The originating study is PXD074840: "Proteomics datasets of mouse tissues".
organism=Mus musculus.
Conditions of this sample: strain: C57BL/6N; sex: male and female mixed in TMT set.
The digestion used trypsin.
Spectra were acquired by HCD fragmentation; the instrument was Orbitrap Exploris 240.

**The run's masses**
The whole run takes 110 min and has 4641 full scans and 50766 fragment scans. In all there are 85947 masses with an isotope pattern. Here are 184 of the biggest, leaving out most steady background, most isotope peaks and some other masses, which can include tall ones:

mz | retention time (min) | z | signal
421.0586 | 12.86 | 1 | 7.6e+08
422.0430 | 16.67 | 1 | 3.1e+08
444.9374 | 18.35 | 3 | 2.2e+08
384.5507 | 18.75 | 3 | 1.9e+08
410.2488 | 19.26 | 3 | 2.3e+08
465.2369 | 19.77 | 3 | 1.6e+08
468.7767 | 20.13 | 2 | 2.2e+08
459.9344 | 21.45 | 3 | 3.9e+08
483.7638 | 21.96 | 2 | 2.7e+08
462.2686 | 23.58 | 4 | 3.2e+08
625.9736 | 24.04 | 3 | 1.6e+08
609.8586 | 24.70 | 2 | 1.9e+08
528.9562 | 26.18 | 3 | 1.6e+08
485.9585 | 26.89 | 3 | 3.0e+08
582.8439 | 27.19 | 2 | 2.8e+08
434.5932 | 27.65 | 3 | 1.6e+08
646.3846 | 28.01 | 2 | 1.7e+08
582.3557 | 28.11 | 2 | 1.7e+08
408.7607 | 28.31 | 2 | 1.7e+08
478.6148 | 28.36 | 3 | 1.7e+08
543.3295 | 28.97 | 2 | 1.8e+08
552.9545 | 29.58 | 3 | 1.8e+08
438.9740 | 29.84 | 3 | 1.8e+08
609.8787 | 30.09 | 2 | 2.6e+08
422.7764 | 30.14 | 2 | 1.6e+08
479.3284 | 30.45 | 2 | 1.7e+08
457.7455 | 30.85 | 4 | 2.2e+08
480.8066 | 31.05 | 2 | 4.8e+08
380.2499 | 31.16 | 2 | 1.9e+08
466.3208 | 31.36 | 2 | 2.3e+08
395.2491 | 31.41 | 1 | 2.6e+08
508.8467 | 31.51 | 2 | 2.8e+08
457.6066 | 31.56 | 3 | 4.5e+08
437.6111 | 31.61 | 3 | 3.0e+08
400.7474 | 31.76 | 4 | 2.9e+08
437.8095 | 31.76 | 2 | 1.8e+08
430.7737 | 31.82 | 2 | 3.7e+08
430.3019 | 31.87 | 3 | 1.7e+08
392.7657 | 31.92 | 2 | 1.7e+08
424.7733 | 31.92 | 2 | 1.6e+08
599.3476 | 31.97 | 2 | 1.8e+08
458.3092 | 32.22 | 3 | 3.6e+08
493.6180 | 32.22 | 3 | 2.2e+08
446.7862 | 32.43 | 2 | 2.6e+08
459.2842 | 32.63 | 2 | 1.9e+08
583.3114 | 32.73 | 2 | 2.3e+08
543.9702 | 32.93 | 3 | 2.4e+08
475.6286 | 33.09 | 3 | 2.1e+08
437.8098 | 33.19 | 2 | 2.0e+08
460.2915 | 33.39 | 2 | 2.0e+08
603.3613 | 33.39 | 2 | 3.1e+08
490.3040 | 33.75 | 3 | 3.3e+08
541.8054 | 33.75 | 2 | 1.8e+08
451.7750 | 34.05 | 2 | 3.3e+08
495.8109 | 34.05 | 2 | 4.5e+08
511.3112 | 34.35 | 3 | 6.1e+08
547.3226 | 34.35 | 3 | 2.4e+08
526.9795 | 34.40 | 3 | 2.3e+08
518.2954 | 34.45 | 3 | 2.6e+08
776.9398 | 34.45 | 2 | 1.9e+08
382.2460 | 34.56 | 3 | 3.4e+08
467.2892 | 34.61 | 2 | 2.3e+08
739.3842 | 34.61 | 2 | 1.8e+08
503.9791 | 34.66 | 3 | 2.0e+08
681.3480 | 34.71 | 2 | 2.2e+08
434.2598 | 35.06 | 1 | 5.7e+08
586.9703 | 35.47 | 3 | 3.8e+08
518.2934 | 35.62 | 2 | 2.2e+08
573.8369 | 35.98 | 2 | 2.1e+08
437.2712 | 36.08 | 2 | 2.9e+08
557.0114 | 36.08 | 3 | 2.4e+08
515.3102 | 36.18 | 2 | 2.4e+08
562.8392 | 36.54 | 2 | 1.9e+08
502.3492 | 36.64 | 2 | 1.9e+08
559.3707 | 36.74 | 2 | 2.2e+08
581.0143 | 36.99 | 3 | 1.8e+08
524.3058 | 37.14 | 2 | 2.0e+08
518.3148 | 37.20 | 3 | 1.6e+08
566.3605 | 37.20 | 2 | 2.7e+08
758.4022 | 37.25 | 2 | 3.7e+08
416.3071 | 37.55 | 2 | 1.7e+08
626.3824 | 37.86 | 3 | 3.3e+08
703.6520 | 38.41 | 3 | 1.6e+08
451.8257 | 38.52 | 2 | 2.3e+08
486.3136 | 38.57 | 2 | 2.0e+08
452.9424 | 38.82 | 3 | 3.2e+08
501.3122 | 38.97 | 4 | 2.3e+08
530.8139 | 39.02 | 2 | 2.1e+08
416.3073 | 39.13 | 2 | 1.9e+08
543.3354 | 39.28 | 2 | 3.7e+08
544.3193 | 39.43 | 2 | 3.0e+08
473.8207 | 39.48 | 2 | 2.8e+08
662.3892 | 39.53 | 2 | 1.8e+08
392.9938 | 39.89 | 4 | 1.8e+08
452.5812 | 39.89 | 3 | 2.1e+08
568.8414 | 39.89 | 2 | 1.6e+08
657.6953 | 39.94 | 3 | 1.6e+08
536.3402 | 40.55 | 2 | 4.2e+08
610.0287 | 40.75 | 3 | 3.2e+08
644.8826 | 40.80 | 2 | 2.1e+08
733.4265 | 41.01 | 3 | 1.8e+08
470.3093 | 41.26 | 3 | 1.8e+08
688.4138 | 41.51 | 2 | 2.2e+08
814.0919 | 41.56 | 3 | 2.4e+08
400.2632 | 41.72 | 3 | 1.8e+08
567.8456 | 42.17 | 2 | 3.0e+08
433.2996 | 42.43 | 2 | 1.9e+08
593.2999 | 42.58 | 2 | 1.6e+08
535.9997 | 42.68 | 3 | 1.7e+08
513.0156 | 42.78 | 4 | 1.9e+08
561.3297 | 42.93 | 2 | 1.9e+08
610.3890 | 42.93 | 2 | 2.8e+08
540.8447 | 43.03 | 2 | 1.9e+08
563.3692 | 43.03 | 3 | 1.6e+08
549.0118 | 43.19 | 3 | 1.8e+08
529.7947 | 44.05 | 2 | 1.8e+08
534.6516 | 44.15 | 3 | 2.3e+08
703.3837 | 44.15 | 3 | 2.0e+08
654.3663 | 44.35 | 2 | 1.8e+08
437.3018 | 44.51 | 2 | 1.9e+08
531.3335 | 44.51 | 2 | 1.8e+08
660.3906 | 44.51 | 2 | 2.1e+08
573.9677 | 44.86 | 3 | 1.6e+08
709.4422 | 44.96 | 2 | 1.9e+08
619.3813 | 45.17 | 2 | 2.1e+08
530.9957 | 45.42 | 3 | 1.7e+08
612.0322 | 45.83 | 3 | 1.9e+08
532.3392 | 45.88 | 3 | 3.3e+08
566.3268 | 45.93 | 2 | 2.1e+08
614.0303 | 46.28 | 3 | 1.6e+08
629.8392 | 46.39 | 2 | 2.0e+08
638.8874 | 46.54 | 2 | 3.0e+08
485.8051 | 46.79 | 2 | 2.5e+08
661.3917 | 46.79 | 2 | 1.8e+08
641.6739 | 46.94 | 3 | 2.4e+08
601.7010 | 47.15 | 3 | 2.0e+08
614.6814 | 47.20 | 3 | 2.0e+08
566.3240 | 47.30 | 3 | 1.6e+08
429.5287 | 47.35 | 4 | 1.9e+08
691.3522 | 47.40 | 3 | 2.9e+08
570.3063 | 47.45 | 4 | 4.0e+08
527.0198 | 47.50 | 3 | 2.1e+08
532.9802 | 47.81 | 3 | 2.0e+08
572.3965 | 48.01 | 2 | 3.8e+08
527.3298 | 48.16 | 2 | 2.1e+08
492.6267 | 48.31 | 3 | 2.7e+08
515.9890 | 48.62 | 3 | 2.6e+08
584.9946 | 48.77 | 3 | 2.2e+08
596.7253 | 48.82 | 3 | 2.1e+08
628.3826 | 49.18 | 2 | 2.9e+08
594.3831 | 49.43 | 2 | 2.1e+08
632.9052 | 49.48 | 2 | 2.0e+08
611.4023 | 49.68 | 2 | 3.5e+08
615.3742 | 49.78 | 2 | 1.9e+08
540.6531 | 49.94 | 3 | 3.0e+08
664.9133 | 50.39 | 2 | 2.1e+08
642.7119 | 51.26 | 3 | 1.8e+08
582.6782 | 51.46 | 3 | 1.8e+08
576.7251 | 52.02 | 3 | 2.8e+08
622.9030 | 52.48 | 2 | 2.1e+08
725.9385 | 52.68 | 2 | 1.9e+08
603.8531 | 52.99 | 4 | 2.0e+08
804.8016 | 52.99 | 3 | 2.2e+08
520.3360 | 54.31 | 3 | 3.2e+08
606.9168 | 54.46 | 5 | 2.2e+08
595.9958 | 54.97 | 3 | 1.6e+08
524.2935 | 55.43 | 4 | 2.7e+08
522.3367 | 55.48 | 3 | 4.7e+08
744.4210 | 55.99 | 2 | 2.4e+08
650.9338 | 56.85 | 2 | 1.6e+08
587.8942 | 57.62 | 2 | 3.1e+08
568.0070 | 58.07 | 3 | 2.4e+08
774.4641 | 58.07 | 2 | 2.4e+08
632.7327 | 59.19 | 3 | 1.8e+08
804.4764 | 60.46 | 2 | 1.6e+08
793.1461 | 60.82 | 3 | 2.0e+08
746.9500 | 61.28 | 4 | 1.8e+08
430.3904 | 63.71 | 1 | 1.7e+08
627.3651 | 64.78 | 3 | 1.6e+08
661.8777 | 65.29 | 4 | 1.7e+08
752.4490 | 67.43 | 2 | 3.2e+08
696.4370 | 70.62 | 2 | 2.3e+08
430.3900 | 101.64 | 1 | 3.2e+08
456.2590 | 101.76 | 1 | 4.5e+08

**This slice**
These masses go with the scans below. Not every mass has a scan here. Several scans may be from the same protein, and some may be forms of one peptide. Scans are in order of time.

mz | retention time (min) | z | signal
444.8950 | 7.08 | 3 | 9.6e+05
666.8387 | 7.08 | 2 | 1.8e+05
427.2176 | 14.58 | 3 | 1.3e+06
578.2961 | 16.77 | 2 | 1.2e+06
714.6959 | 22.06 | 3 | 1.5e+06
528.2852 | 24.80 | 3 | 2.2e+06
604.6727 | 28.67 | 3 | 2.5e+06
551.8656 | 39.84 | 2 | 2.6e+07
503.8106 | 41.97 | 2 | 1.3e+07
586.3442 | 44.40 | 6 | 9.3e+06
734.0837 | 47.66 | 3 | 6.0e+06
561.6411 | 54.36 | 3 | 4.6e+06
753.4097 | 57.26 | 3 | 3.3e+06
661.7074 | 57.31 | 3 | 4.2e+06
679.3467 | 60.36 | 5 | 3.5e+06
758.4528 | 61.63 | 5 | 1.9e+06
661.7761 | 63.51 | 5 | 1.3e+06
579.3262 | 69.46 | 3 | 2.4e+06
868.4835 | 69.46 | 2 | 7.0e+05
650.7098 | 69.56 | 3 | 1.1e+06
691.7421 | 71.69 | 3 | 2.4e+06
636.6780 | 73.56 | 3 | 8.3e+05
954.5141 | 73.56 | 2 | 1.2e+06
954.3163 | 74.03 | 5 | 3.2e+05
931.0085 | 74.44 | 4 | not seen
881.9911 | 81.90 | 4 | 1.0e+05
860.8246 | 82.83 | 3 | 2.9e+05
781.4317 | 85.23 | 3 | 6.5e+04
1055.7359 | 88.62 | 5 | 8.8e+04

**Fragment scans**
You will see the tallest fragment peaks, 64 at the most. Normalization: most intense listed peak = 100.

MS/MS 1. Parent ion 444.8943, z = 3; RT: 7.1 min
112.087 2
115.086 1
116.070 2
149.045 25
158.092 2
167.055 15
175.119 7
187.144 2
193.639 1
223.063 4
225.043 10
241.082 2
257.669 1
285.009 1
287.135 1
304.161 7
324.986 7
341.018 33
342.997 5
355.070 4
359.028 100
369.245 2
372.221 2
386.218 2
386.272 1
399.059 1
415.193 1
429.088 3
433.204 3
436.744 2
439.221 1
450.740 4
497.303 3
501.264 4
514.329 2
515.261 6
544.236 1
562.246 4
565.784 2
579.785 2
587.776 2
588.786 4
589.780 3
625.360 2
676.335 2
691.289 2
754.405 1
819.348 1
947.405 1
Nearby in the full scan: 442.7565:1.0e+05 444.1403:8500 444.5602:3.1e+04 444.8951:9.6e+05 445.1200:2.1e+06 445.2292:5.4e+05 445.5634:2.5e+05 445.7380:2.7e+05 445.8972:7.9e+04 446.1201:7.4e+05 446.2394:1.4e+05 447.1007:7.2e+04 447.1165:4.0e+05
Suggested sequence: [TMT6plex]-RQQEEEER
How sure: 99%
Alternative assignments: none close
What each peak is: R-NH3 immonium (112.087); y(1)-NH3 (158.092); y(1) (175.119); b(1) 2+ (193.639); b(2) 2+ (257.669); y(2)-NH3 (287.135); y(2) (304.161); b(4) 2+ (386.218); b(1) (386.272); y(3)-H2O (415.193); y(3) (433.204); parent-NH3 3+ (439.221); b(5) 2+ (450.740); b(2)-NH3 (497.303); b(2) (514.329); b(6) 2+ (515.261); y(4)-H2O (544.236); y(4) (562.246); b(7) 2+ (579.785); b(3)-NH3 (625.360); y(5) (691.289); b(4)-NH3 (754.405); y(6) (819.348); y(7) (947.405)

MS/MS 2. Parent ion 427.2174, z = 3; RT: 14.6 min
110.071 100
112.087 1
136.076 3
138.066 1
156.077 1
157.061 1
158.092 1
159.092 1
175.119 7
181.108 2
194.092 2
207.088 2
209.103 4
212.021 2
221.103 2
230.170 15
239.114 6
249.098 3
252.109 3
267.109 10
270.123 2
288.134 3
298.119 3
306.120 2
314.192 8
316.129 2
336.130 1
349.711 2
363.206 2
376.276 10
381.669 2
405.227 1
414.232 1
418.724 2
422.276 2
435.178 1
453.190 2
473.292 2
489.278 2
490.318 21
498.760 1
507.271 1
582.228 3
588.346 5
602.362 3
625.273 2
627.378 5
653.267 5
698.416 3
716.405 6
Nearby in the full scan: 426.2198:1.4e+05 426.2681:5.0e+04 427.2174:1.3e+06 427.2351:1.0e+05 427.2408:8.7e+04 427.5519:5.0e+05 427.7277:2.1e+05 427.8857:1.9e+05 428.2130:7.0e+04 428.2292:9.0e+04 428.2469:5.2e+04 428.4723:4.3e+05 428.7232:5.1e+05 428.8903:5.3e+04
Suggested sequence: HEWEAHNK[TMT6plex]
How sure: 99%
Alternative assignments: none close
What each peak is: H immonium (110.071); W immonium (159.092); internal-AH-CO (181.108); internal-AH (209.103); tag ion (230.170); a(2) (239.114); b(2)-H2O (249.098); internal-HN (252.109); b(2) (267.109); internal-EW-CO (288.134); internal-EW-H2O (298.119); y(3) 2+ (314.192); internal-EW (316.129); y(4) 2+ (349.711); y(1) (376.276); y(5)-H2O 2+ (405.227); y(5) 2+ (414.232); b(3)-H2O (435.178); b(3) (453.190); y(2)-NH3 (473.292); y(2) (490.318); y(6)-NH3 2+ (498.760); y(6) 2+ (507.271); b(4) (582.228); a(5) (625.273); y(3) (627.378); b(5) (653.267); y(4) (698.416)

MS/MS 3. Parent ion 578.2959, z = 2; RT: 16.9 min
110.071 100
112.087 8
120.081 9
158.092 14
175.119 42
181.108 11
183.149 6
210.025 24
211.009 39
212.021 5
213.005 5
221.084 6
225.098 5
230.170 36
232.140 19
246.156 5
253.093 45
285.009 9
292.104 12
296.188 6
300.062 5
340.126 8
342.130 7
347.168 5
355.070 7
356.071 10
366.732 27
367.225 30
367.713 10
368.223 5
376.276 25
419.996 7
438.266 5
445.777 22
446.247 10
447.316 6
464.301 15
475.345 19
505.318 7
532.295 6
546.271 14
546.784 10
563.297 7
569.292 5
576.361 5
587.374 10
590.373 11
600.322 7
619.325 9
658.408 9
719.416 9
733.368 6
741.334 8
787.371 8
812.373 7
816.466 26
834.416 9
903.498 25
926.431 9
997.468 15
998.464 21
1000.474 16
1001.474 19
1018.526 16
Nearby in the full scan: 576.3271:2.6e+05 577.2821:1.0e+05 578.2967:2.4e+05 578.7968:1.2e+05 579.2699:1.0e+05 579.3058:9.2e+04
Suggested sequence: HDSPEDVK[TMT6plex]
How sure: 99%
Alternative assignments: none close
What each peak is: H immonium (110.071); a(2) (225.098); tag ion (230.170); b(2) (253.093); b(3) (340.126); internal-PED (342.130); y(1) (376.276); y(2) (475.345); parent-H2O 2+ (569.292); y(3) (590.373); y(4) (719.416); y(5) (816.466); y(6) (903.498); y(7) (1018.526)

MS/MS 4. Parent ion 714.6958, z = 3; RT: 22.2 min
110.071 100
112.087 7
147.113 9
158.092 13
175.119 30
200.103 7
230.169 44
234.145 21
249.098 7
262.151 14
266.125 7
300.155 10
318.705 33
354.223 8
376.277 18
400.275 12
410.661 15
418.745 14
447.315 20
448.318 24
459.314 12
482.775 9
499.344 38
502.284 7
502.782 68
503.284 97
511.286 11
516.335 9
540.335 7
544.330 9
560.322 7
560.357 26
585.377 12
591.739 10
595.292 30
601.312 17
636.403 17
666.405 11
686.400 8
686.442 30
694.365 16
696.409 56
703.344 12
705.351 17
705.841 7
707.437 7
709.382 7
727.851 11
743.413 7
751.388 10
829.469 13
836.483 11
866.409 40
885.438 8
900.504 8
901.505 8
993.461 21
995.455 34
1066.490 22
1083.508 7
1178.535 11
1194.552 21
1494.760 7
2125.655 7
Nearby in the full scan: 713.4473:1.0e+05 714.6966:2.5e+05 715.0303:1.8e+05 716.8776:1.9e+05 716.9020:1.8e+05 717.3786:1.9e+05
Suggested sequence: [TMT6plex]-GLVHAEQGQGSGSPTGSSTR
How sure: 99%
Alternative assignments: none close
What each peak is: H immonium (110.071); R-NH3 immonium (112.087); y(1)-NH3 (158.092); y(1) (175.119); tag ion (230.169); b(4) 2+ (318.705); b(5) 2+ (354.223); b(2) (400.275); b(6) 2+ (418.745); b(7) 2+ (482.775); b(3) (499.344); b(8)-H2O 2+ (502.284); b(8) 2+ (511.286); b(4) (636.403); y(7) (705.351); b(5) (707.437); b(6) (836.483); y(11) (993.461); y(13) (1178.535)

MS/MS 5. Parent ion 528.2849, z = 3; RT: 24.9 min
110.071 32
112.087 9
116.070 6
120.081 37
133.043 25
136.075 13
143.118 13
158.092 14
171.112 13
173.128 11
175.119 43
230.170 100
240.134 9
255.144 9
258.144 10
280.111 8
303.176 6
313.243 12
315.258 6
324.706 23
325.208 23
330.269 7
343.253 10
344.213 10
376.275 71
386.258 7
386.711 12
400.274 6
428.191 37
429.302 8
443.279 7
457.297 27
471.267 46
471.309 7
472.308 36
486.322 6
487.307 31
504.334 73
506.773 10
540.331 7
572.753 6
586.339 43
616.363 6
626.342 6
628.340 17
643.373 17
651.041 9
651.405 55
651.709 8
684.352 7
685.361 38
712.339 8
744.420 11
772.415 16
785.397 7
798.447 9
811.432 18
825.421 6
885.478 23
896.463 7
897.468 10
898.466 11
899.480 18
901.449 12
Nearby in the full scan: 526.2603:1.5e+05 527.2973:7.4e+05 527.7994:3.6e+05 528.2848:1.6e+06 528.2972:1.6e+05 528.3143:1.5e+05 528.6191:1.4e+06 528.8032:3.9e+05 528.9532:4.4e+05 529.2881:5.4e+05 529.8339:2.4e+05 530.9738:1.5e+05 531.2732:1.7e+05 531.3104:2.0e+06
Suggested sequence: NK[TMT6plex]GNEC[Carbamidomethyl]FQK[TMT6plex]
How sure: 99%
Alternative assignments: none close
What each peak is: F immonium (120.081); C(cam) immonium (133.043); tag ion (230.170); y(1) (376.275); b(5) 2+ (386.711); b(2) (472.308); y(2)-H2O (486.322); y(2)-NH3 (487.307); y(2) (504.334); b(4)-NH3 (626.342); b(4) (643.373); y(3) (651.405); a(5) (744.420); b(5) (772.415); y(4) (811.432)

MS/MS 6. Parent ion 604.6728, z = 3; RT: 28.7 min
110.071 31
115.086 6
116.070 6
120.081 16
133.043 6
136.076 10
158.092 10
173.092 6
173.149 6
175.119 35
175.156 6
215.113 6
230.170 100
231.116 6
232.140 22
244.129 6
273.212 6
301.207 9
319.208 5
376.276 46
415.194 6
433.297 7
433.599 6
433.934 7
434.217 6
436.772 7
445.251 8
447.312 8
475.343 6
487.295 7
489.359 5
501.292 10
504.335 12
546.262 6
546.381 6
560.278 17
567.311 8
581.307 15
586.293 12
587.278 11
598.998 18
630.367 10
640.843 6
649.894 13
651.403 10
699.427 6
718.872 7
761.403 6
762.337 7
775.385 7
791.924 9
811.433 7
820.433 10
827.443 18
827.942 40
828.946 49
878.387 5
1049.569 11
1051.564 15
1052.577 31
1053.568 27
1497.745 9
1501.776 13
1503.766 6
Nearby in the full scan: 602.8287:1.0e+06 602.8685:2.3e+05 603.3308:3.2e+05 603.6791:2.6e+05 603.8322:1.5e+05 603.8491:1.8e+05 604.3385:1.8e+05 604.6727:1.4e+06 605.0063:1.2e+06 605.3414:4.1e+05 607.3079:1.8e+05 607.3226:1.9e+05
Relative to scan 5, the neutral mass is about 229.16 Da heavier. The peaks in common include scan 5's y(1), y(2), y(3) and y(4). Shifted by that mass, divided by the ion's charge: scan 5's b(5) 2+ to 501.292.
Suggested sequence: [TMT6plex]-NK[TMT6plex]GNEC[Carbamidomethyl]FQK[TMT6plex]
How sure: 99%
Alternative assignments: none close
What each peak is: F immonium (120.081); C(cam) immonium (133.043); tag ion (230.170); y(1) (376.276); b(4) 2+ (436.772); b(5) 2+ (501.292); y(2) (504.335); b(6) 2+ (581.307); parent-NH3 3+ (598.998); y(3) (651.403); b(8) 2+ (718.872); y(4) (811.433)

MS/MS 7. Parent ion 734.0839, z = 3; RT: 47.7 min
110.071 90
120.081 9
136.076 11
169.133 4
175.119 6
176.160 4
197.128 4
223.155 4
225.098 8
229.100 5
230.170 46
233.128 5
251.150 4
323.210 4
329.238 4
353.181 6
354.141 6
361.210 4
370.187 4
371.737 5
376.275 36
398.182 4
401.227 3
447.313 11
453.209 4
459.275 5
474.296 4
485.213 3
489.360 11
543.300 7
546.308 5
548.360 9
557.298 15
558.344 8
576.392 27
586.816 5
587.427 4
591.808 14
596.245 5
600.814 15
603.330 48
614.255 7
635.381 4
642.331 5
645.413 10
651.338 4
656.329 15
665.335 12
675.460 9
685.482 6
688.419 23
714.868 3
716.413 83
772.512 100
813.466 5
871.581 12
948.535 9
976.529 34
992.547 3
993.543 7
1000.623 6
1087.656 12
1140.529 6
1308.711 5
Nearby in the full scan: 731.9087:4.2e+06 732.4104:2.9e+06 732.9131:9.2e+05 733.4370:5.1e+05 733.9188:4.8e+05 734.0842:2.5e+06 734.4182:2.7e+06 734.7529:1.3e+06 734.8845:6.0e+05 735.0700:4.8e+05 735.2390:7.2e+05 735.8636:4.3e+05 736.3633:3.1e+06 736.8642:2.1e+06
Suggested sequence: [TMT6plex]-SAASGIPYHSEVPVSLK[TMT6plex]
How sure: 99%
Alternative assignments: none close
What each peak is: H immonium (110.071); Y immonium (136.076); internal-VP-CO (169.133); internal-VP (197.128); internal-HS (225.098); tag ion (230.170); internal-HSE (354.141); y(1) (376.275); internal-PYH (398.182); internal-HSEV (453.209); b(3) (459.275); internal-PYHS (485.213); y(2) (489.360); b(4) (546.308); b(9) 2+ (557.298); y(3) (576.392); b(10)-H2O 2+ (591.808); b(10) 2+ (600.814); b(5) (603.330); internal-PYHSE (614.255); b(11)-H2O 2+ (656.329); b(11) 2+ (665.335); y(4) (675.460); a(6) (688.419); b(12) 2+ (714.868); b(6) (716.413); y(5) (772.512); b(7) (813.466); y(6) (871.581); a(8) (948.535); b(8) (976.529); y(7) (1000.623); y(8) (1087.656)

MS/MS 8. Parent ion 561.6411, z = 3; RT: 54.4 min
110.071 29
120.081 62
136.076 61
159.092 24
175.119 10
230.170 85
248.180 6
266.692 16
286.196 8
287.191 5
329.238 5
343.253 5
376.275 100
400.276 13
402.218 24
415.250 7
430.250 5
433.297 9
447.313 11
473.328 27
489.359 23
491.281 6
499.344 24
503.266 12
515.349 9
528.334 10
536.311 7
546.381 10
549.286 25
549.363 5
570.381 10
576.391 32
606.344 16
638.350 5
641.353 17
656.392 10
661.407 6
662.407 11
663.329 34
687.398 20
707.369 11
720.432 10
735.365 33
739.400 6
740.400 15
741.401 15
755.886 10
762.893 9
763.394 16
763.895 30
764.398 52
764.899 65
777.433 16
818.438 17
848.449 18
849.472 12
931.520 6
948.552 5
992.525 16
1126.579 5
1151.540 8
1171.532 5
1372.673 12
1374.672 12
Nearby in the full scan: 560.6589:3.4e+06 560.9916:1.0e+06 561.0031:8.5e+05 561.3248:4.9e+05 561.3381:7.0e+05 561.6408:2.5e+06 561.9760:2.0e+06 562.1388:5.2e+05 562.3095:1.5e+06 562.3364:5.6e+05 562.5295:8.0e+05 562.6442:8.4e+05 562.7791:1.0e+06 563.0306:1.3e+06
Suggested sequence: no confident match

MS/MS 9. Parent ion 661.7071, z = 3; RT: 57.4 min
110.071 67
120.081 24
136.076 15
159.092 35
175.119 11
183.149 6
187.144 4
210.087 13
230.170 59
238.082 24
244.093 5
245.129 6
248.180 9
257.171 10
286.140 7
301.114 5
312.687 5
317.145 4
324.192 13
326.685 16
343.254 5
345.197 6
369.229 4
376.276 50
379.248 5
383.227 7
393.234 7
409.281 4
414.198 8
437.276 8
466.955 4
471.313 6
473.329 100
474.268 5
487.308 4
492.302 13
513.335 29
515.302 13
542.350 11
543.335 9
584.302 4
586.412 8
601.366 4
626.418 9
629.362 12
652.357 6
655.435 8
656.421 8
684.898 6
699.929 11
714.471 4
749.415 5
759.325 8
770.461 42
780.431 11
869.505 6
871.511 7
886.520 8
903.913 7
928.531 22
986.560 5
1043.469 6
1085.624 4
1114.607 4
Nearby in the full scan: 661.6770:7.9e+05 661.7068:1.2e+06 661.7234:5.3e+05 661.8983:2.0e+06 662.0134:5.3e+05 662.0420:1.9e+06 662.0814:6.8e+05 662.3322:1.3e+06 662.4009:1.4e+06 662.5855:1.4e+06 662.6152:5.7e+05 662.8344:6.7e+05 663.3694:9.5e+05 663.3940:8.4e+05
Suggested sequence: [TMT6plex]-LQALDTGWNELHK[TMT6plex]
How sure: 99%
Alternative assignments: none close
What each peak is: H immonium (110.071); W immonium (159.092); tag ion (230.170); y(2) 2+ (257.171); b(1) (343.254); y(4)-H2O 2+ (369.229); y(1) (376.276); b(2) (471.313); y(2) (513.335); b(3) (542.350); y(3) (626.418); b(4) (655.435); b(5) (770.461); y(5) (869.505); b(6) (871.511); b(7) (928.531); b(8) (1114.607)

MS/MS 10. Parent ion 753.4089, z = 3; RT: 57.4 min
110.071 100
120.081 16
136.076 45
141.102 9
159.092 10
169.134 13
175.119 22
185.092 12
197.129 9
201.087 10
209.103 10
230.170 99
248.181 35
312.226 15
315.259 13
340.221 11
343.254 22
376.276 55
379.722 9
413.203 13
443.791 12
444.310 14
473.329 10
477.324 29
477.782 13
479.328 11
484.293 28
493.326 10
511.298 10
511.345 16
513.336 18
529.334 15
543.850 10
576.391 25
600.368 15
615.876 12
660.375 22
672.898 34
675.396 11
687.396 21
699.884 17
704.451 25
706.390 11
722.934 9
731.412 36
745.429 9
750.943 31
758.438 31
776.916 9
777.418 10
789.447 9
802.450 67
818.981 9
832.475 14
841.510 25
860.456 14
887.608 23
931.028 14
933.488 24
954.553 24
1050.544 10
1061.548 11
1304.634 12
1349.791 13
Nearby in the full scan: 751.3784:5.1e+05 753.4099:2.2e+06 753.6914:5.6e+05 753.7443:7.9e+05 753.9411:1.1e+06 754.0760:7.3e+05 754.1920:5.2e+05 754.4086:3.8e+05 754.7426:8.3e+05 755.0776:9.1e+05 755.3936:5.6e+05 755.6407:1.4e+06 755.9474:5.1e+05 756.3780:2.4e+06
Suggested sequence: [TMT6plex]-ILSSDDYGK[TMT6plex]DLTSVMR
How sure: 90%
Alternative assignments: none close
What each peak is: Y immonium (136.076); y(1) (175.119); tag ion (230.170); a(1) (315.259); b(1) (343.254); y(10) 2+ (699.884); y(6) (706.390); b(5) (745.429); b(10) 2+ (776.916); b(10) 2+ iso1 (777.418); b(6) (860.456)
Probably mixed in: [TMT6plex]-LWMAAMQQDPVASSHK[TMT6plex] [z=3] - y(1) (376.276); y(2) (513.336); b(2) (529.334); y(3) (600.368); b(3) (660.375); y(4) (687.396); b(4) (731.412); y(5) (758.438); b(5) (802.450); b(6) (933.488); y(7) (954.553); b(7) (1061.548); b(9) (1304.634)

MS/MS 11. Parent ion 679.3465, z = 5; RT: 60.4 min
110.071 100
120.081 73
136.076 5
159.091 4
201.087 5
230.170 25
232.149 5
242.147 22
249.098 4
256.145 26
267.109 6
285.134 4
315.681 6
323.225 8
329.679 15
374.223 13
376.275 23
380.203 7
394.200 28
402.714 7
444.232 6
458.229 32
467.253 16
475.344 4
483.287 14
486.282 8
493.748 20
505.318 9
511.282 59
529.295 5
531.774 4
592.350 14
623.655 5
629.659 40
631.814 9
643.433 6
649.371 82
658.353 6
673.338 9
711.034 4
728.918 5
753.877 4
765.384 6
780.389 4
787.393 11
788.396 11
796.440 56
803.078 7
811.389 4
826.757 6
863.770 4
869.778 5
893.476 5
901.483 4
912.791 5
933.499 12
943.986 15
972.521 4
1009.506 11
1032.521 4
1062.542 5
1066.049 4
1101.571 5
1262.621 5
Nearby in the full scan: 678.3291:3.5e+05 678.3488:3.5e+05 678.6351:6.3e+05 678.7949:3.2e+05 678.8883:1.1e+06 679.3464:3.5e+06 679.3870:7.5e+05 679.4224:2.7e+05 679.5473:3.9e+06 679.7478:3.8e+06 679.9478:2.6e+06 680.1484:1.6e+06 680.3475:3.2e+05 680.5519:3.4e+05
Suggested sequence: [TMT6plex]-SGHFEQAIK[TMT6plex]EGEDMIAEEHFGSEK[TMT6plex]
How sure: 99%
Alternative assignments: none close
What each peak is: H immonium (110.071); F immonium (120.081); internal-AE (201.087); tag ion (230.170); internal-EH-H2O (249.098); b(3) 2+ (256.145); internal-EH (267.109); internal-HF (285.134); b(4) 2+ (329.679); b(2) (374.223); y(1) (376.275); b(5) 2+ (394.200); b(6) 2+ (458.229); y(6) 2+ (467.253); a(3) (483.287); b(9) 3+ (486.282); b(7) 2+ (493.748); y(2) (505.318); b(3) (511.282); b(10) 3+ (529.295); y(7) 2+ (531.774); y(3) (592.350); b(13) 3+ (629.659); y(9) 2+ (631.814); y(4) (649.371); b(4) (658.353); b(14) 3+ (673.338); b(15) 3+ (711.034); b(9) 2+ (728.918); y(11) 2+ (753.877); y(16) 3+ (765.384); b(5) (787.393); b(5) iso1 (788.396); y(5) (796.440); y(17) 3+ (803.078); y(12) 2+ (811.389); y(18) 3+ (826.757); y(6) (933.499); b(13) 2+ (943.986); b(14) 2+ (1009.506); y(7) (1062.542); b(15) 2+ (1066.049); b(16) 2+ (1101.571); y(9) (1262.621)

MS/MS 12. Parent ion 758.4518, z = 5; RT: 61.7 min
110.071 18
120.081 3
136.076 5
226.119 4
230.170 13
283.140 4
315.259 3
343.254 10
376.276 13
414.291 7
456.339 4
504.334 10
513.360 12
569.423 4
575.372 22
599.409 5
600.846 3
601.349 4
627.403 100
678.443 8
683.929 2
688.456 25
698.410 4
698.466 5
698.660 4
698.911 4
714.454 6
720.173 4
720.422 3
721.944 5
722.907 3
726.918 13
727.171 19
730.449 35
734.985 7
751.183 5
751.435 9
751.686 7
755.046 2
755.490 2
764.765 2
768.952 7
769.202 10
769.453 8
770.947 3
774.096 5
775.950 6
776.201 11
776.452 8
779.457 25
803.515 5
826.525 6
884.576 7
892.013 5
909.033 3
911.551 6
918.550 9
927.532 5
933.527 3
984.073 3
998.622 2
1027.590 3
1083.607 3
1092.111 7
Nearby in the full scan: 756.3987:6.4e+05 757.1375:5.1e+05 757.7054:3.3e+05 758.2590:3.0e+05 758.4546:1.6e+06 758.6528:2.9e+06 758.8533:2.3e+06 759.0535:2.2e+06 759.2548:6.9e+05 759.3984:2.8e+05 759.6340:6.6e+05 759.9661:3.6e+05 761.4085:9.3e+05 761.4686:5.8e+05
Suggested sequence: [TMT6plex]-LILEQMQK[TMT6plex]DPQALSEHLK[TMT6plex]NPVIAQK[TMT6plex]
How sure: 99%
Alternative assignments: none close
What each peak is: H immonium (110.071); tag ion (230.170); a(1) (315.259); b(1) (343.254); y(1) (376.276); b(2) (456.339); y(2) (504.334); b(3) (569.423); y(3) (575.372); internal-QK[TMT6plex]D (601.349); y(8) 2+ (678.443); y(4) (688.456); b(4) (698.466); b(8) 2+ (721.944); y(9) 2+ (734.985); parent-NH3 5+ (755.046); b(9)-NH3 2+ (770.947); b(16) 3+ (774.096); b(9) 2+ (779.457); y(10) 2+ (803.515); b(5) (826.525); y(6) (884.576); b(11) 2+ (892.013); y(12) 2+ (911.551); b(12) 2+ (927.532); b(13) 2+ (984.073); y(7) (998.622); b(14) 2+ (1027.590); b(15)-NH3 2+ (1083.607); b(15) 2+ (1092.111)

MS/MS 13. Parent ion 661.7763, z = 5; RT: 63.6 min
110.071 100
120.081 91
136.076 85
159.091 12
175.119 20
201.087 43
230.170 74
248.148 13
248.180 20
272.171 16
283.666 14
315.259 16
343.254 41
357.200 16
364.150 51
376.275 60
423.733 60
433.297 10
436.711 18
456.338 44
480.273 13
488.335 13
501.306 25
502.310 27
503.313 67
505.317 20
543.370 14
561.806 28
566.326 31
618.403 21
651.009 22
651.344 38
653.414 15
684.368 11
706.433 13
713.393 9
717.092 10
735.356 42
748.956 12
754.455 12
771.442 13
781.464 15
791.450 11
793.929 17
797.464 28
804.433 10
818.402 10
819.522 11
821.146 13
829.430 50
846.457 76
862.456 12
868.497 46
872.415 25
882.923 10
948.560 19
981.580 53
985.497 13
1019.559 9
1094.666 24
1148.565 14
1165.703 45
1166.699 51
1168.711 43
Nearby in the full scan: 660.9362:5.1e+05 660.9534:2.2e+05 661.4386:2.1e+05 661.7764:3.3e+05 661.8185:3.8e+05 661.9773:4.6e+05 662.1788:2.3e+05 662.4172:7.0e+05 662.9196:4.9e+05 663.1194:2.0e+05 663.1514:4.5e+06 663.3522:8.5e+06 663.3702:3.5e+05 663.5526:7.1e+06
Suggested sequence: [TMT6plex]-HQAFMAELASNK[TMT6plex]EWLDK[TMT6plex]IEK[TMT6plex]
How sure: 99%
Alternative assignments: none close
What each peak is: H immonium (110.071); F immonium (120.081); W immonium (159.091); tag ion (230.170); b(2) 2+ (248.148); b(3) 2+ (283.666); b(4) 2+ (357.200); y(1) (376.275); y(4) 2+ (488.335); y(2) (505.317); b(3) (566.326); y(3) (618.403); b(4) (713.393); y(13) 3+ (754.455); y(14) 3+ (797.464); y(15) 3+ (821.146)

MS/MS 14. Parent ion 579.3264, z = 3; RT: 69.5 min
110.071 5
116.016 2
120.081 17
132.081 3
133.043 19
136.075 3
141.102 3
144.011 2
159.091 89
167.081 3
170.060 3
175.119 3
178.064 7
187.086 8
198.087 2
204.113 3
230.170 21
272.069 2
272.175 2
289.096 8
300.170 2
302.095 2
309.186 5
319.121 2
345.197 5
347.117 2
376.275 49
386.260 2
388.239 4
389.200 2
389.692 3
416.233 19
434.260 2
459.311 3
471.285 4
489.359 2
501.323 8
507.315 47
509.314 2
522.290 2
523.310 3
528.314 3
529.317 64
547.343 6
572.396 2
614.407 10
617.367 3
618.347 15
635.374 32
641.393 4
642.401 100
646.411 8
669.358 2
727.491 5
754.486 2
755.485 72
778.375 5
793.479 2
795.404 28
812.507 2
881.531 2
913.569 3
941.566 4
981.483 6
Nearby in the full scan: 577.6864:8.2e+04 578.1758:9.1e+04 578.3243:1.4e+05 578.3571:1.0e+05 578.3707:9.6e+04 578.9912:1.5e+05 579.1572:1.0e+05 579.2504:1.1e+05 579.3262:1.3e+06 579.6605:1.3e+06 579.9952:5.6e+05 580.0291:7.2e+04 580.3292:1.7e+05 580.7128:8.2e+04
Suggested sequence: [TMT6plex]-DALLLWC[Carbamidomethyl]QMK[TMT6plex]
How sure: 99%
Alternative assignments: none close
What each peak is: C(cam) immonium (133.043); W immonium (159.091); tag ion (230.170); internal-LW-CO (272.175); internal-C[Carbamidomethyl]Q (289.096); internal-LW (300.170); internal-WC[Carbamidomethyl]-CO (319.121); b(1) (345.197); internal-WC[Carbamidomethyl] (347.117); y(1) (376.275); a(2) (388.239); y(4)-NH3 2+ (389.692); b(2) (416.233); a(3) (501.323); y(2) (507.315); b(3) (529.317); a(4) (614.407); y(3)-H2O (617.367); y(3)-NH3 (618.347); y(3) (635.374); b(4) (642.401); a(5) (727.491); b(5) (755.485); y(4)-NH3 (778.375); y(4) (795.404); a(6) (913.569); b(6) (941.566); y(5) (981.483)

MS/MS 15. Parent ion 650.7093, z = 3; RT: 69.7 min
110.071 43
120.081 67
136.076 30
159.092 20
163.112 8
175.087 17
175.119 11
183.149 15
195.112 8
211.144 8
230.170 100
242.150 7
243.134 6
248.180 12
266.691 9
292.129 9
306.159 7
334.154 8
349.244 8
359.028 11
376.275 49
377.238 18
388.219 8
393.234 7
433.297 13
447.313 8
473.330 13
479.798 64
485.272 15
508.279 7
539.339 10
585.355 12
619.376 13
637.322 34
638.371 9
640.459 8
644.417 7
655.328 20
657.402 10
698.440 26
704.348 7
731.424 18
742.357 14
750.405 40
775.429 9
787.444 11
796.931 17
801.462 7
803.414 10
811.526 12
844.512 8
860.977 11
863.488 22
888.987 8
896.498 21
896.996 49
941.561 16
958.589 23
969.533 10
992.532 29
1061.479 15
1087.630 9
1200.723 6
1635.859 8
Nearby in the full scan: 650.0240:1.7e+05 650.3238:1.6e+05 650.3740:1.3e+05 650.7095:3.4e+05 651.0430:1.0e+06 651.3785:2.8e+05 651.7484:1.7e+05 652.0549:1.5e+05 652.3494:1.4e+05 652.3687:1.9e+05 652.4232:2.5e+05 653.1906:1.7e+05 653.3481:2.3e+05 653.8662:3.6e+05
Suggested sequence: [TMT6plex]-FMELLEPLSERK[TMT6plex]
How sure: 99%
Alternative assignments: none close
What each peak is: F immonium (120.081); tag ion (230.170); y(2) 2+ (266.691); a(1) (349.244); y(1) (376.275); b(1) (377.238); y(6) 2+ (479.798); b(2) (508.279); b(3) (637.322); y(9) 2+ (657.402); y(4)-NH3 (731.424); b(4) (750.405); y(11) 2+ (787.444); y(5)-NH3 (844.512); b(5) (863.488); y(6)-NH3 (941.561); y(6) (958.589); b(6) (992.532); y(7) (1087.630); y(8) (1200.723)

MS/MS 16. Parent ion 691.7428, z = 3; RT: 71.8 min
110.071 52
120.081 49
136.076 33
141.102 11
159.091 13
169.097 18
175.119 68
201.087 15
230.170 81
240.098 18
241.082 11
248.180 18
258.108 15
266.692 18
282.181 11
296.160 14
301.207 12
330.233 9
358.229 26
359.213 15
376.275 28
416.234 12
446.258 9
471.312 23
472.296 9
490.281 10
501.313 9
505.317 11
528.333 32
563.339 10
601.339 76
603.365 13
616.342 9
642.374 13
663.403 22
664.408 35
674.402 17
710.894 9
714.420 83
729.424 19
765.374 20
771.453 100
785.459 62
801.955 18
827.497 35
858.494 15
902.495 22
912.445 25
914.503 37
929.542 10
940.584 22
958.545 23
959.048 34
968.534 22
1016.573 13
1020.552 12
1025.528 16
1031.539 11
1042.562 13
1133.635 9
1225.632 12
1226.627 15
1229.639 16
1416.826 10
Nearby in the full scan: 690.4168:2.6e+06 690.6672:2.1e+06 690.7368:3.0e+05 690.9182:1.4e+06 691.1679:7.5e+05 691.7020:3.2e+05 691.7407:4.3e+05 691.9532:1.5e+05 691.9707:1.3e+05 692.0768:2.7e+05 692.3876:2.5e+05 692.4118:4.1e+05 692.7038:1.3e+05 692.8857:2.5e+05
Suggested sequence: [TMT6plex]-QLWGLLIEETEK[TMT6plex]R
How sure: 99%
Alternative assignments: none close
What each peak is: W immonium (159.091); y(1) (175.119); tag ion (230.170); y(2) 2+ (266.692); a(1) (330.233); b(1) (358.229); y(5) 2+ (446.258); b(2) (471.312); b(4) (714.420); y(11) 2+ (801.955); b(5) (827.497); y(12) 2+ (858.494); b(6) (940.584); y(6) (1020.552); y(7) (1133.635); y(10) (1416.826)
Probably mixed in: [TMT6plex]-EIEIAEQEMPALMALR [z=3] - b(2) (472.296); y(4) (490.281); b(3) (601.339); y(5) (603.365); y(6) (674.402); y(7) (771.453); b(5) (785.459); y(8) (902.495); b(6) (914.503); y(9) (1031.539); b(7) (1042.562)

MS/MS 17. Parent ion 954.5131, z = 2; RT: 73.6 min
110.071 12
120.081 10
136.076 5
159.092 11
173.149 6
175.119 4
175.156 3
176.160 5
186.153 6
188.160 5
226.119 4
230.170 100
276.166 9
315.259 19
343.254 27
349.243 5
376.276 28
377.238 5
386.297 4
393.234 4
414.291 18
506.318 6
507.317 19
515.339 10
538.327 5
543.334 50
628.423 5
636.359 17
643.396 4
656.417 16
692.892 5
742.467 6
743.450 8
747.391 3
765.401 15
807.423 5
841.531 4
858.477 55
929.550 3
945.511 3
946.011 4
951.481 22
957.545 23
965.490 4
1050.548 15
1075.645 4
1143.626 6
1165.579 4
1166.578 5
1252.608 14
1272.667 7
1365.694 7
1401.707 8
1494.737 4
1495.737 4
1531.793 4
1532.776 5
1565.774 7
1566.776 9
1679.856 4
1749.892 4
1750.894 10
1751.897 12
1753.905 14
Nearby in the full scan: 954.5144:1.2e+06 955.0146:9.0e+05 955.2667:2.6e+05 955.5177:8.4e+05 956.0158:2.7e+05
Suggested sequence: [TMT6plex]-LAEISDVWEEMK[TMT6plex]
How sure: 99%
Alternative assignments: none close
What each peak is: W immonium (159.092); tag ion (230.170); a(1) (315.259); b(1) (343.254); y(1) (376.276); a(2) (386.297); b(2) (414.291); y(2) (507.317); a(3) (515.339); b(3) (543.334); a(4) (628.423); y(3) (636.359); b(4) (656.417); b(5) (743.450); y(4)-H2O (747.391); y(4) (765.401); b(6) (858.477); a(7) (929.550); parent-H2O 2+ (945.511); parent-H2O 2+ iso1 (946.011); y(5) (951.481); b(7) (957.545); y(6) (1050.548); b(8) (1143.626); y(7) (1165.579); y(7) iso1 (1166.578); y(8) (1252.608); b(9) (1272.667); y(9) (1365.694); b(10) (1401.707); y(10) (1494.737); y(10) iso1 (1495.737); y(11) (1565.774); y(11) iso1 (1566.776)

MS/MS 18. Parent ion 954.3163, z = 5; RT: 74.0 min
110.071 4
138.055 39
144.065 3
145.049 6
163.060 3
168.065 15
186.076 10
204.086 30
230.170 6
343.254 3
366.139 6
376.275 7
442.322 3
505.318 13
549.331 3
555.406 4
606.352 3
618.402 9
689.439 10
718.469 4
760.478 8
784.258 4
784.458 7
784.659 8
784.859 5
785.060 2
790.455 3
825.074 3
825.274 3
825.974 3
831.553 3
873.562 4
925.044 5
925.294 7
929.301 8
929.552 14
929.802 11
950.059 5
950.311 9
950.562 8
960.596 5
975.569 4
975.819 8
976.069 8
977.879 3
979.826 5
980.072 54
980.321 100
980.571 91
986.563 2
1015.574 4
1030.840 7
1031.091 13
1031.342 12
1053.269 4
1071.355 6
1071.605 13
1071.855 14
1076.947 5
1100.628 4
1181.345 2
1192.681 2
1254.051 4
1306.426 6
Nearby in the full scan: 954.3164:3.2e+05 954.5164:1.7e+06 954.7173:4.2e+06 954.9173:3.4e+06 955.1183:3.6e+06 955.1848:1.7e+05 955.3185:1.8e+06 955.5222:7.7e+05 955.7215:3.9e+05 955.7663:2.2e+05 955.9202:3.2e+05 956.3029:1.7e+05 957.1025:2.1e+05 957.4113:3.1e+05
Suggested sequence: unidentified

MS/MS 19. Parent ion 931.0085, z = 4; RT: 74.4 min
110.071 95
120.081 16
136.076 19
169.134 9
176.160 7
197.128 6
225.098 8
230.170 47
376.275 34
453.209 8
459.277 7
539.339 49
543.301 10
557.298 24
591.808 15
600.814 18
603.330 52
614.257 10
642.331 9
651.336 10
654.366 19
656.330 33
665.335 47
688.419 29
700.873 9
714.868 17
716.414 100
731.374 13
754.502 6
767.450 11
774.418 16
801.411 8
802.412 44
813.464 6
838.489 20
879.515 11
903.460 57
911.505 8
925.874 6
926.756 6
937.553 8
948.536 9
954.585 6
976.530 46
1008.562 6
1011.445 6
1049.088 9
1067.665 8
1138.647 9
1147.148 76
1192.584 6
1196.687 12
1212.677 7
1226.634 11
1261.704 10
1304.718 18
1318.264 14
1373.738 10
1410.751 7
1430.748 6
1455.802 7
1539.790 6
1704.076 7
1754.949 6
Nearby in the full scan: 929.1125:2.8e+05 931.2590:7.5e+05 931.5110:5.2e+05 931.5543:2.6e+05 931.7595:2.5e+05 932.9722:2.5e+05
Against scan 7, the neutral mass is about 1520.78 Da heavier. Shared peaks include scan 7's b(6), b(7), b(8), b(9) 2+, b(10) 2+, b(11) 2+, b(12) 2+ and y(1).
Suggested sequence: [TMT6plex]-SAASGIPYHSEVPVSLK[TMT6plex]EAIC[Carbamidomethyl]EVALDYK[TMT6plex]
How sure: 99%
Alternative assignments: none close
What each peak is: H immonium (110.071); Y immonium (136.076); internal-VP-CO (169.134); internal-VP (197.128); internal-HS (225.098); tag ion (230.170); y(1) (376.275); internal-HSEV (453.209); b(3) (459.277); y(2) (539.339); b(9) 2+ (557.298); b(10)-H2O 2+ (591.808); b(10) 2+ (600.814); b(5) (603.330); internal-PYHSE (614.257); y(3) (654.366); b(11)-H2O 2+ (656.330); b(11) 2+ (665.335); a(6) (688.419); b(12) 2+ (714.868); b(6) (716.414); internal-PVSLK[TMT6plex] (754.502); y(4) (767.450); b(7) (813.464); y(5) (838.489); parent-NH3 4+ (926.756); y(6) (937.553); a(8) (948.536); b(8) (976.530); y(14) 2+ (1049.088); y(16) 2+ (1147.148); y(17) 2+ (1196.687); y(8) (1226.634); y(19) 2+ (1304.718); y(10) (1410.751); y(11) (1539.790)

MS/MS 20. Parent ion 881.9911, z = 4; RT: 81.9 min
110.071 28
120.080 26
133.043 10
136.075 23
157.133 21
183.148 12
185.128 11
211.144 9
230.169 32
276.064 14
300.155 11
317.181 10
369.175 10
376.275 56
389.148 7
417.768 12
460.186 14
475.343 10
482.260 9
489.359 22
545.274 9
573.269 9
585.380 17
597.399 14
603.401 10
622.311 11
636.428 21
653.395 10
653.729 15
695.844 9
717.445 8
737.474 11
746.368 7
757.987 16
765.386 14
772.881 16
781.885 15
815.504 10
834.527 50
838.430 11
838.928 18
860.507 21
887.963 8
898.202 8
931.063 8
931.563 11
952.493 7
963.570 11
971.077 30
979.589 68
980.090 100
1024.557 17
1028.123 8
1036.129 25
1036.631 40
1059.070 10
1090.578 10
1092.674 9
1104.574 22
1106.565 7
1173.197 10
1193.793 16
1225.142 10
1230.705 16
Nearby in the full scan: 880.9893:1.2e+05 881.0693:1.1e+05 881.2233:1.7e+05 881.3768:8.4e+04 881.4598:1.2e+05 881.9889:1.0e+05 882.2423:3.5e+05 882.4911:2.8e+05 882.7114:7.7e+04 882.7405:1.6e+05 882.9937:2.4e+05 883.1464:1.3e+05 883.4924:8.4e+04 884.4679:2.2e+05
Suggested sequence: [TMT6plex]-LLEFQLALK[TMT6plex]DC[Carbamidomethyl]EEC[Carbamidomethyl]IQLEPTFIK[TMT6plex]
How sure: 99%
Alternative assignments: none close
What each peak is: F immonium (120.080); C(cam) immonium (133.043); tag ion (230.169); y(1) (376.275); y(5) 2+ (417.768); y(2) (489.359); b(3) (585.380); y(3) (636.428); y(4) (737.474); b(9) 2+ (757.987); b(10) 2+ (815.504); y(5) (834.527); b(5) (860.507); y(6) (963.570); b(13) 2+ (1024.557); b(14) 2+ (1104.574); b(16) 2+ (1225.142)

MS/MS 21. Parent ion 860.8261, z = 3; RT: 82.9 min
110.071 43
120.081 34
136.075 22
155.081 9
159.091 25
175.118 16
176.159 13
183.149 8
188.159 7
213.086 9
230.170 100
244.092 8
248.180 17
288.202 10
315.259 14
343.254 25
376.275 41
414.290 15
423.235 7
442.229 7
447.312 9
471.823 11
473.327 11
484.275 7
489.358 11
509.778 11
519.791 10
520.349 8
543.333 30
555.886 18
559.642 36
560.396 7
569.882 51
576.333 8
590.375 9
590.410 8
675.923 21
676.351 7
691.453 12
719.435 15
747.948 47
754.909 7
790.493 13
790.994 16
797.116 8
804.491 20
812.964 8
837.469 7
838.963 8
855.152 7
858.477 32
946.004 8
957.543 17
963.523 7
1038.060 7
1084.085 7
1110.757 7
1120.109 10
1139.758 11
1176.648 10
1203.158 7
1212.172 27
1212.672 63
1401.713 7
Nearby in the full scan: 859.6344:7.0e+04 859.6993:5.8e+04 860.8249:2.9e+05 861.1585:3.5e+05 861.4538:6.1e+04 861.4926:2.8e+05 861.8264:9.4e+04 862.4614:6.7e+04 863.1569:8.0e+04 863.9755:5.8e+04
Compared with scan 17, the neutral mass is about 672.44 Da heavier. The peaks in common include scan 17's b(1), b(2), b(3), b(6), b(7), b(10) and y(1).
Suggested sequence: [TMT6plex]-LAEISDVWEEMK[TMT6plex]TTLK[TMT6plex]
How sure: 99%
Alternative assignments: none close
What each peak is: W immonium (159.091); tag ion (230.170); a(1) (315.259); b(1) (343.254); y(1) (376.275); b(2) (414.290); y(2) (489.358); b(3) (543.333); y(6) 2+ (590.375); y(3) (590.410); y(4) (691.453); parent-NH3 3+ (855.152); b(6) (858.477); b(7) (957.543); y(14) 2+ (1084.085); b(10) (1401.713)

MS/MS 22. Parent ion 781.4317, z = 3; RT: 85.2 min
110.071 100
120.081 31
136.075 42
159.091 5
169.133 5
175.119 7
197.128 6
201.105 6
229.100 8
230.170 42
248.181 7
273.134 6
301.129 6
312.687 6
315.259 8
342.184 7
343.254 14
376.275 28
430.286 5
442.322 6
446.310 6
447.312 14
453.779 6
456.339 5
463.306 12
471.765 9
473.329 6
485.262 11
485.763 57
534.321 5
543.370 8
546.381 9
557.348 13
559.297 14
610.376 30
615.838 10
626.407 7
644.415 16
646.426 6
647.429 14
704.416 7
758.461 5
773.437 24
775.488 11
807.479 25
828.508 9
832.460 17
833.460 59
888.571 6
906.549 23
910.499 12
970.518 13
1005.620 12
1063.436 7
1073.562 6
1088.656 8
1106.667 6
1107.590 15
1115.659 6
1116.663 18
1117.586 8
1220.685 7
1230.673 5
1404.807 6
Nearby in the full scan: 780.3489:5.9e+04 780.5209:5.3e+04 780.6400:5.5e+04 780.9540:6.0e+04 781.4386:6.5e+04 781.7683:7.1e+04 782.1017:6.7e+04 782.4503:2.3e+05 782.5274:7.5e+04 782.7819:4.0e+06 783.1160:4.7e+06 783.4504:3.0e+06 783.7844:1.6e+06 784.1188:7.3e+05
Suggested sequence: [TMT6plex]-SIITYVVTYYHYFSK[TMT6plex]
How sure: 98%
Alternative assignments: none close
What each peak is: H immonium (110.071); F immonium (120.081); Y immonium (136.075); tag ion (230.170); internal-YH-CO (273.134); internal-YH (301.129); y(1) (376.275); b(2) (430.286); y(2) (463.306); b(3) (543.370); y(3) (610.376); b(4)-H2O (626.407); b(4) (644.415); y(4) (773.437); b(5) (807.479); b(6) (906.549); y(5) (910.499); b(7) (1005.620); y(6) (1073.562); b(8)-H2O (1088.656); b(8) (1106.667)

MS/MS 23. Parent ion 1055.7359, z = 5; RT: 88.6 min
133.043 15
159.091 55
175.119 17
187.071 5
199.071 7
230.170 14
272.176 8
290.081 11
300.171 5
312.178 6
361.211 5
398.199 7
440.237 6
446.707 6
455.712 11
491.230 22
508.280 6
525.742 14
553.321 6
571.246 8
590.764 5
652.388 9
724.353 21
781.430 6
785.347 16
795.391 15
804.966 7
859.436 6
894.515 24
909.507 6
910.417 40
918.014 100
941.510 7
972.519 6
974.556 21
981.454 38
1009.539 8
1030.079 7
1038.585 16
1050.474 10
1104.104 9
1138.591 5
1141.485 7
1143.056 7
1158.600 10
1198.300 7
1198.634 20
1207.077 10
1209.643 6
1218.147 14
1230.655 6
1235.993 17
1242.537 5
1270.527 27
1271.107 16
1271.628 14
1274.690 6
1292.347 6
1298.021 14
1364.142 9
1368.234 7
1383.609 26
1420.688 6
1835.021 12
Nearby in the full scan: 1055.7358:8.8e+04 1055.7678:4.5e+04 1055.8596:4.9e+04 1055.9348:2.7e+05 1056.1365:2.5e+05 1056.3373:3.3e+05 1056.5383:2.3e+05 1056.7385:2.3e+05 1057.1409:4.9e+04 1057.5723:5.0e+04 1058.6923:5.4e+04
Suggested sequence: [TMT6plex]-MFSEADAC[Carbamidomethyl]ELWIDEK[TMT6plex]EQWLNNMQIPEK[TMT6plex]LEDLEVIQHR
How sure: 99%
Alternative assignments: none close
What each peak is: C(cam) immonium (133.043); W immonium (159.091); y(1) (175.119); internal-AD (187.071); tag ion (230.170); internal-LW-CO (272.176); internal-C[Carbamidomethyl]E (290.081); internal-LW (300.171); y(2) (312.178); b(1) (361.211); y(3) (440.237); b(2) (508.280); y(4) (553.321); y(5) (652.388); b(4) (724.353); y(6) (781.430); b(5) (795.391); y(11) 2+ (804.966); y(7) (894.515); y(13)-NH3 2+ (909.507); b(6) (910.417); y(13) 2+ (918.014); internal-PEK[TMT6plex]LED (941.510); y(14) 2+ (974.556); b(7) (981.454); y(8) (1009.539); y(15)-NH3 2+ (1030.079); y(15) 2+ (1038.585); y(16) 2+ (1104.104); y(9) (1138.591); b(8) (1141.485); y(25) 3+ (1198.300); y(25) 3+ iso1 (1198.634); b(16) 2+ (1207.077); y(18)-NH3 2+ (1209.643); y(18) 2+ (1218.147); y(26) 3+ (1235.993); a(9) (1242.537); b(9) (1270.527); b(17) 2+ (1271.107); y(19) 2+ (1274.690); y(27) 3+ (1298.021); b(18) 2+ (1364.142); b(10) (1383.609); b(19) 2+ (1420.688); y(13) (1835.021)

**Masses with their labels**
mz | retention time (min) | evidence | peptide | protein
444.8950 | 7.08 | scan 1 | [TMT6plex]-RQQEEEER | Sptbn1
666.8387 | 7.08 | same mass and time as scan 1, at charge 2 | [TMT6plex]-RQQEEEER | Sptbn1
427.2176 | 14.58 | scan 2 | HEWEAHNK[TMT6plex] | Sptbn1
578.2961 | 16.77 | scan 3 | HDSPEDVK[TMT6plex] | Stip1
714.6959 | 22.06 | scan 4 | [TMT6plex]-GLVHAEQGQGSGSPTGSSTR | Ccdc51
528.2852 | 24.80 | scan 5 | NK[TMT6plex]GNEC[Carbamidomethyl]FQK[TMT6plex] | Stip1
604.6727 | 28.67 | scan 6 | [TMT6plex]-NK[TMT6plex]GNEC[Carbamidomethyl]FQK[TMT6plex] | Stip1
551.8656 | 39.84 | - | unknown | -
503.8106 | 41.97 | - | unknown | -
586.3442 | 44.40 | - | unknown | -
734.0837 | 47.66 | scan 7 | [TMT6plex]-SAASGIPYHSEVPVSLK[TMT6plex] | Sptbn1
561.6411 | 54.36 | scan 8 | unknown | -
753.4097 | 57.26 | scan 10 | [TMT6plex]-ILSSDDYGK[TMT6plex]DLTSVMR | Sptbn1
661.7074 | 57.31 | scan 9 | [TMT6plex]-LQALDTGWNELHK[TMT6plex] | Sptbn1
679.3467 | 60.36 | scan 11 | [TMT6plex]-SGHFEQAIK[TMT6plex]EGEDMIAEEHFGSEK[TMT6plex] | Sptbn1
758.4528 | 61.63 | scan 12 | [TMT6plex]-LILEQMQK[TMT6plex]DPQALSEHLK[TMT6plex]NPVIAQK[TMT6plex] | Stip1
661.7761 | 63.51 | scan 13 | [TMT6plex]-HQAFMAELASNK[TMT6plex]EWLDK[TMT6plex]IEK[TMT6plex] | Sptbn1
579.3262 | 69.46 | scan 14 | [TMT6plex]-DALLLWC[Carbamidomethyl]QMK[TMT6plex] | Sptbn1 (or a close relative)
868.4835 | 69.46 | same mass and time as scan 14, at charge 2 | [TMT6plex]-DALLLWC[Carbamidomethyl]QMK[TMT6plex] | Sptbn1 (or a close relative)
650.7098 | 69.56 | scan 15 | [TMT6plex]-FMELLEPLSERK[TMT6plex] | Sptbn1
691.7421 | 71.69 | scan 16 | [TMT6plex]-QLWGLLIEETEK[TMT6plex]R | Sptbn1
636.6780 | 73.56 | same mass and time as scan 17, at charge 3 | [TMT6plex]-LAEISDVWEEMK[TMT6plex] | Sptbn1
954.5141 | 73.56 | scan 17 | [TMT6plex]-LAEISDVWEEMK[TMT6plex] | Sptbn1
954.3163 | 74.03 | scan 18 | unknown | -
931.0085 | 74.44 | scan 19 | [TMT6plex]-SAASGIPYHSEVPVSLK[TMT6plex]EAIC[Carbamidomethyl]EVALDYK[TMT6plex] | Sptbn1
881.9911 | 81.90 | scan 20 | [TMT6plex]-LLEFQLALK[TMT6plex]DC[Carbamidomethyl]EEC[Carbamidomethyl]IQLEPTFIK[TMT6plex] | Stip1
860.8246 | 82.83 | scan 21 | [TMT6plex]-LAEISDVWEEMK[TMT6plex]TTLK[TMT6plex] | Sptbn1
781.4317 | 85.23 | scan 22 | [TMT6plex]-SIITYVVTYYHYFSK[TMT6plex] | Sptbn1
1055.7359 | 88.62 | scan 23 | [TMT6plex]-MFSEADAC[Carbamidomethyl]ELWIDEK[TMT6plex]EQWLNNMQIPEK[TMT6plex]LEDLEVIQHR | Sptbn1

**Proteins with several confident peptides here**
- Scans 1, 2, 7, 9, 10, 11, 13, 14, 15, 16, 17, 19, 21, 22 and 23: 15 peptides of Spectrin beta chain, non-erythrocytic 1 (Sptbn1, Q62261). These scans cover residues 177-186, 265-279, 660-675, 691-714, 854-890, 1037-1052, 1144-1156, 1316-1335, 1467-1478, 1572-1584, 2089-2096, 2207-2214 and 2241-2268 of its 2363 residues. 1 of the peptides could also come from a close relative.
- Scans 3, 5, 6, 12 and 20: 4 peptides of Stress-induced-phosphoprotein 1 (Stip1, Q60864). These scans cover residues 365-373, 407-429, 479-486 and 506-530 of its 543 residues.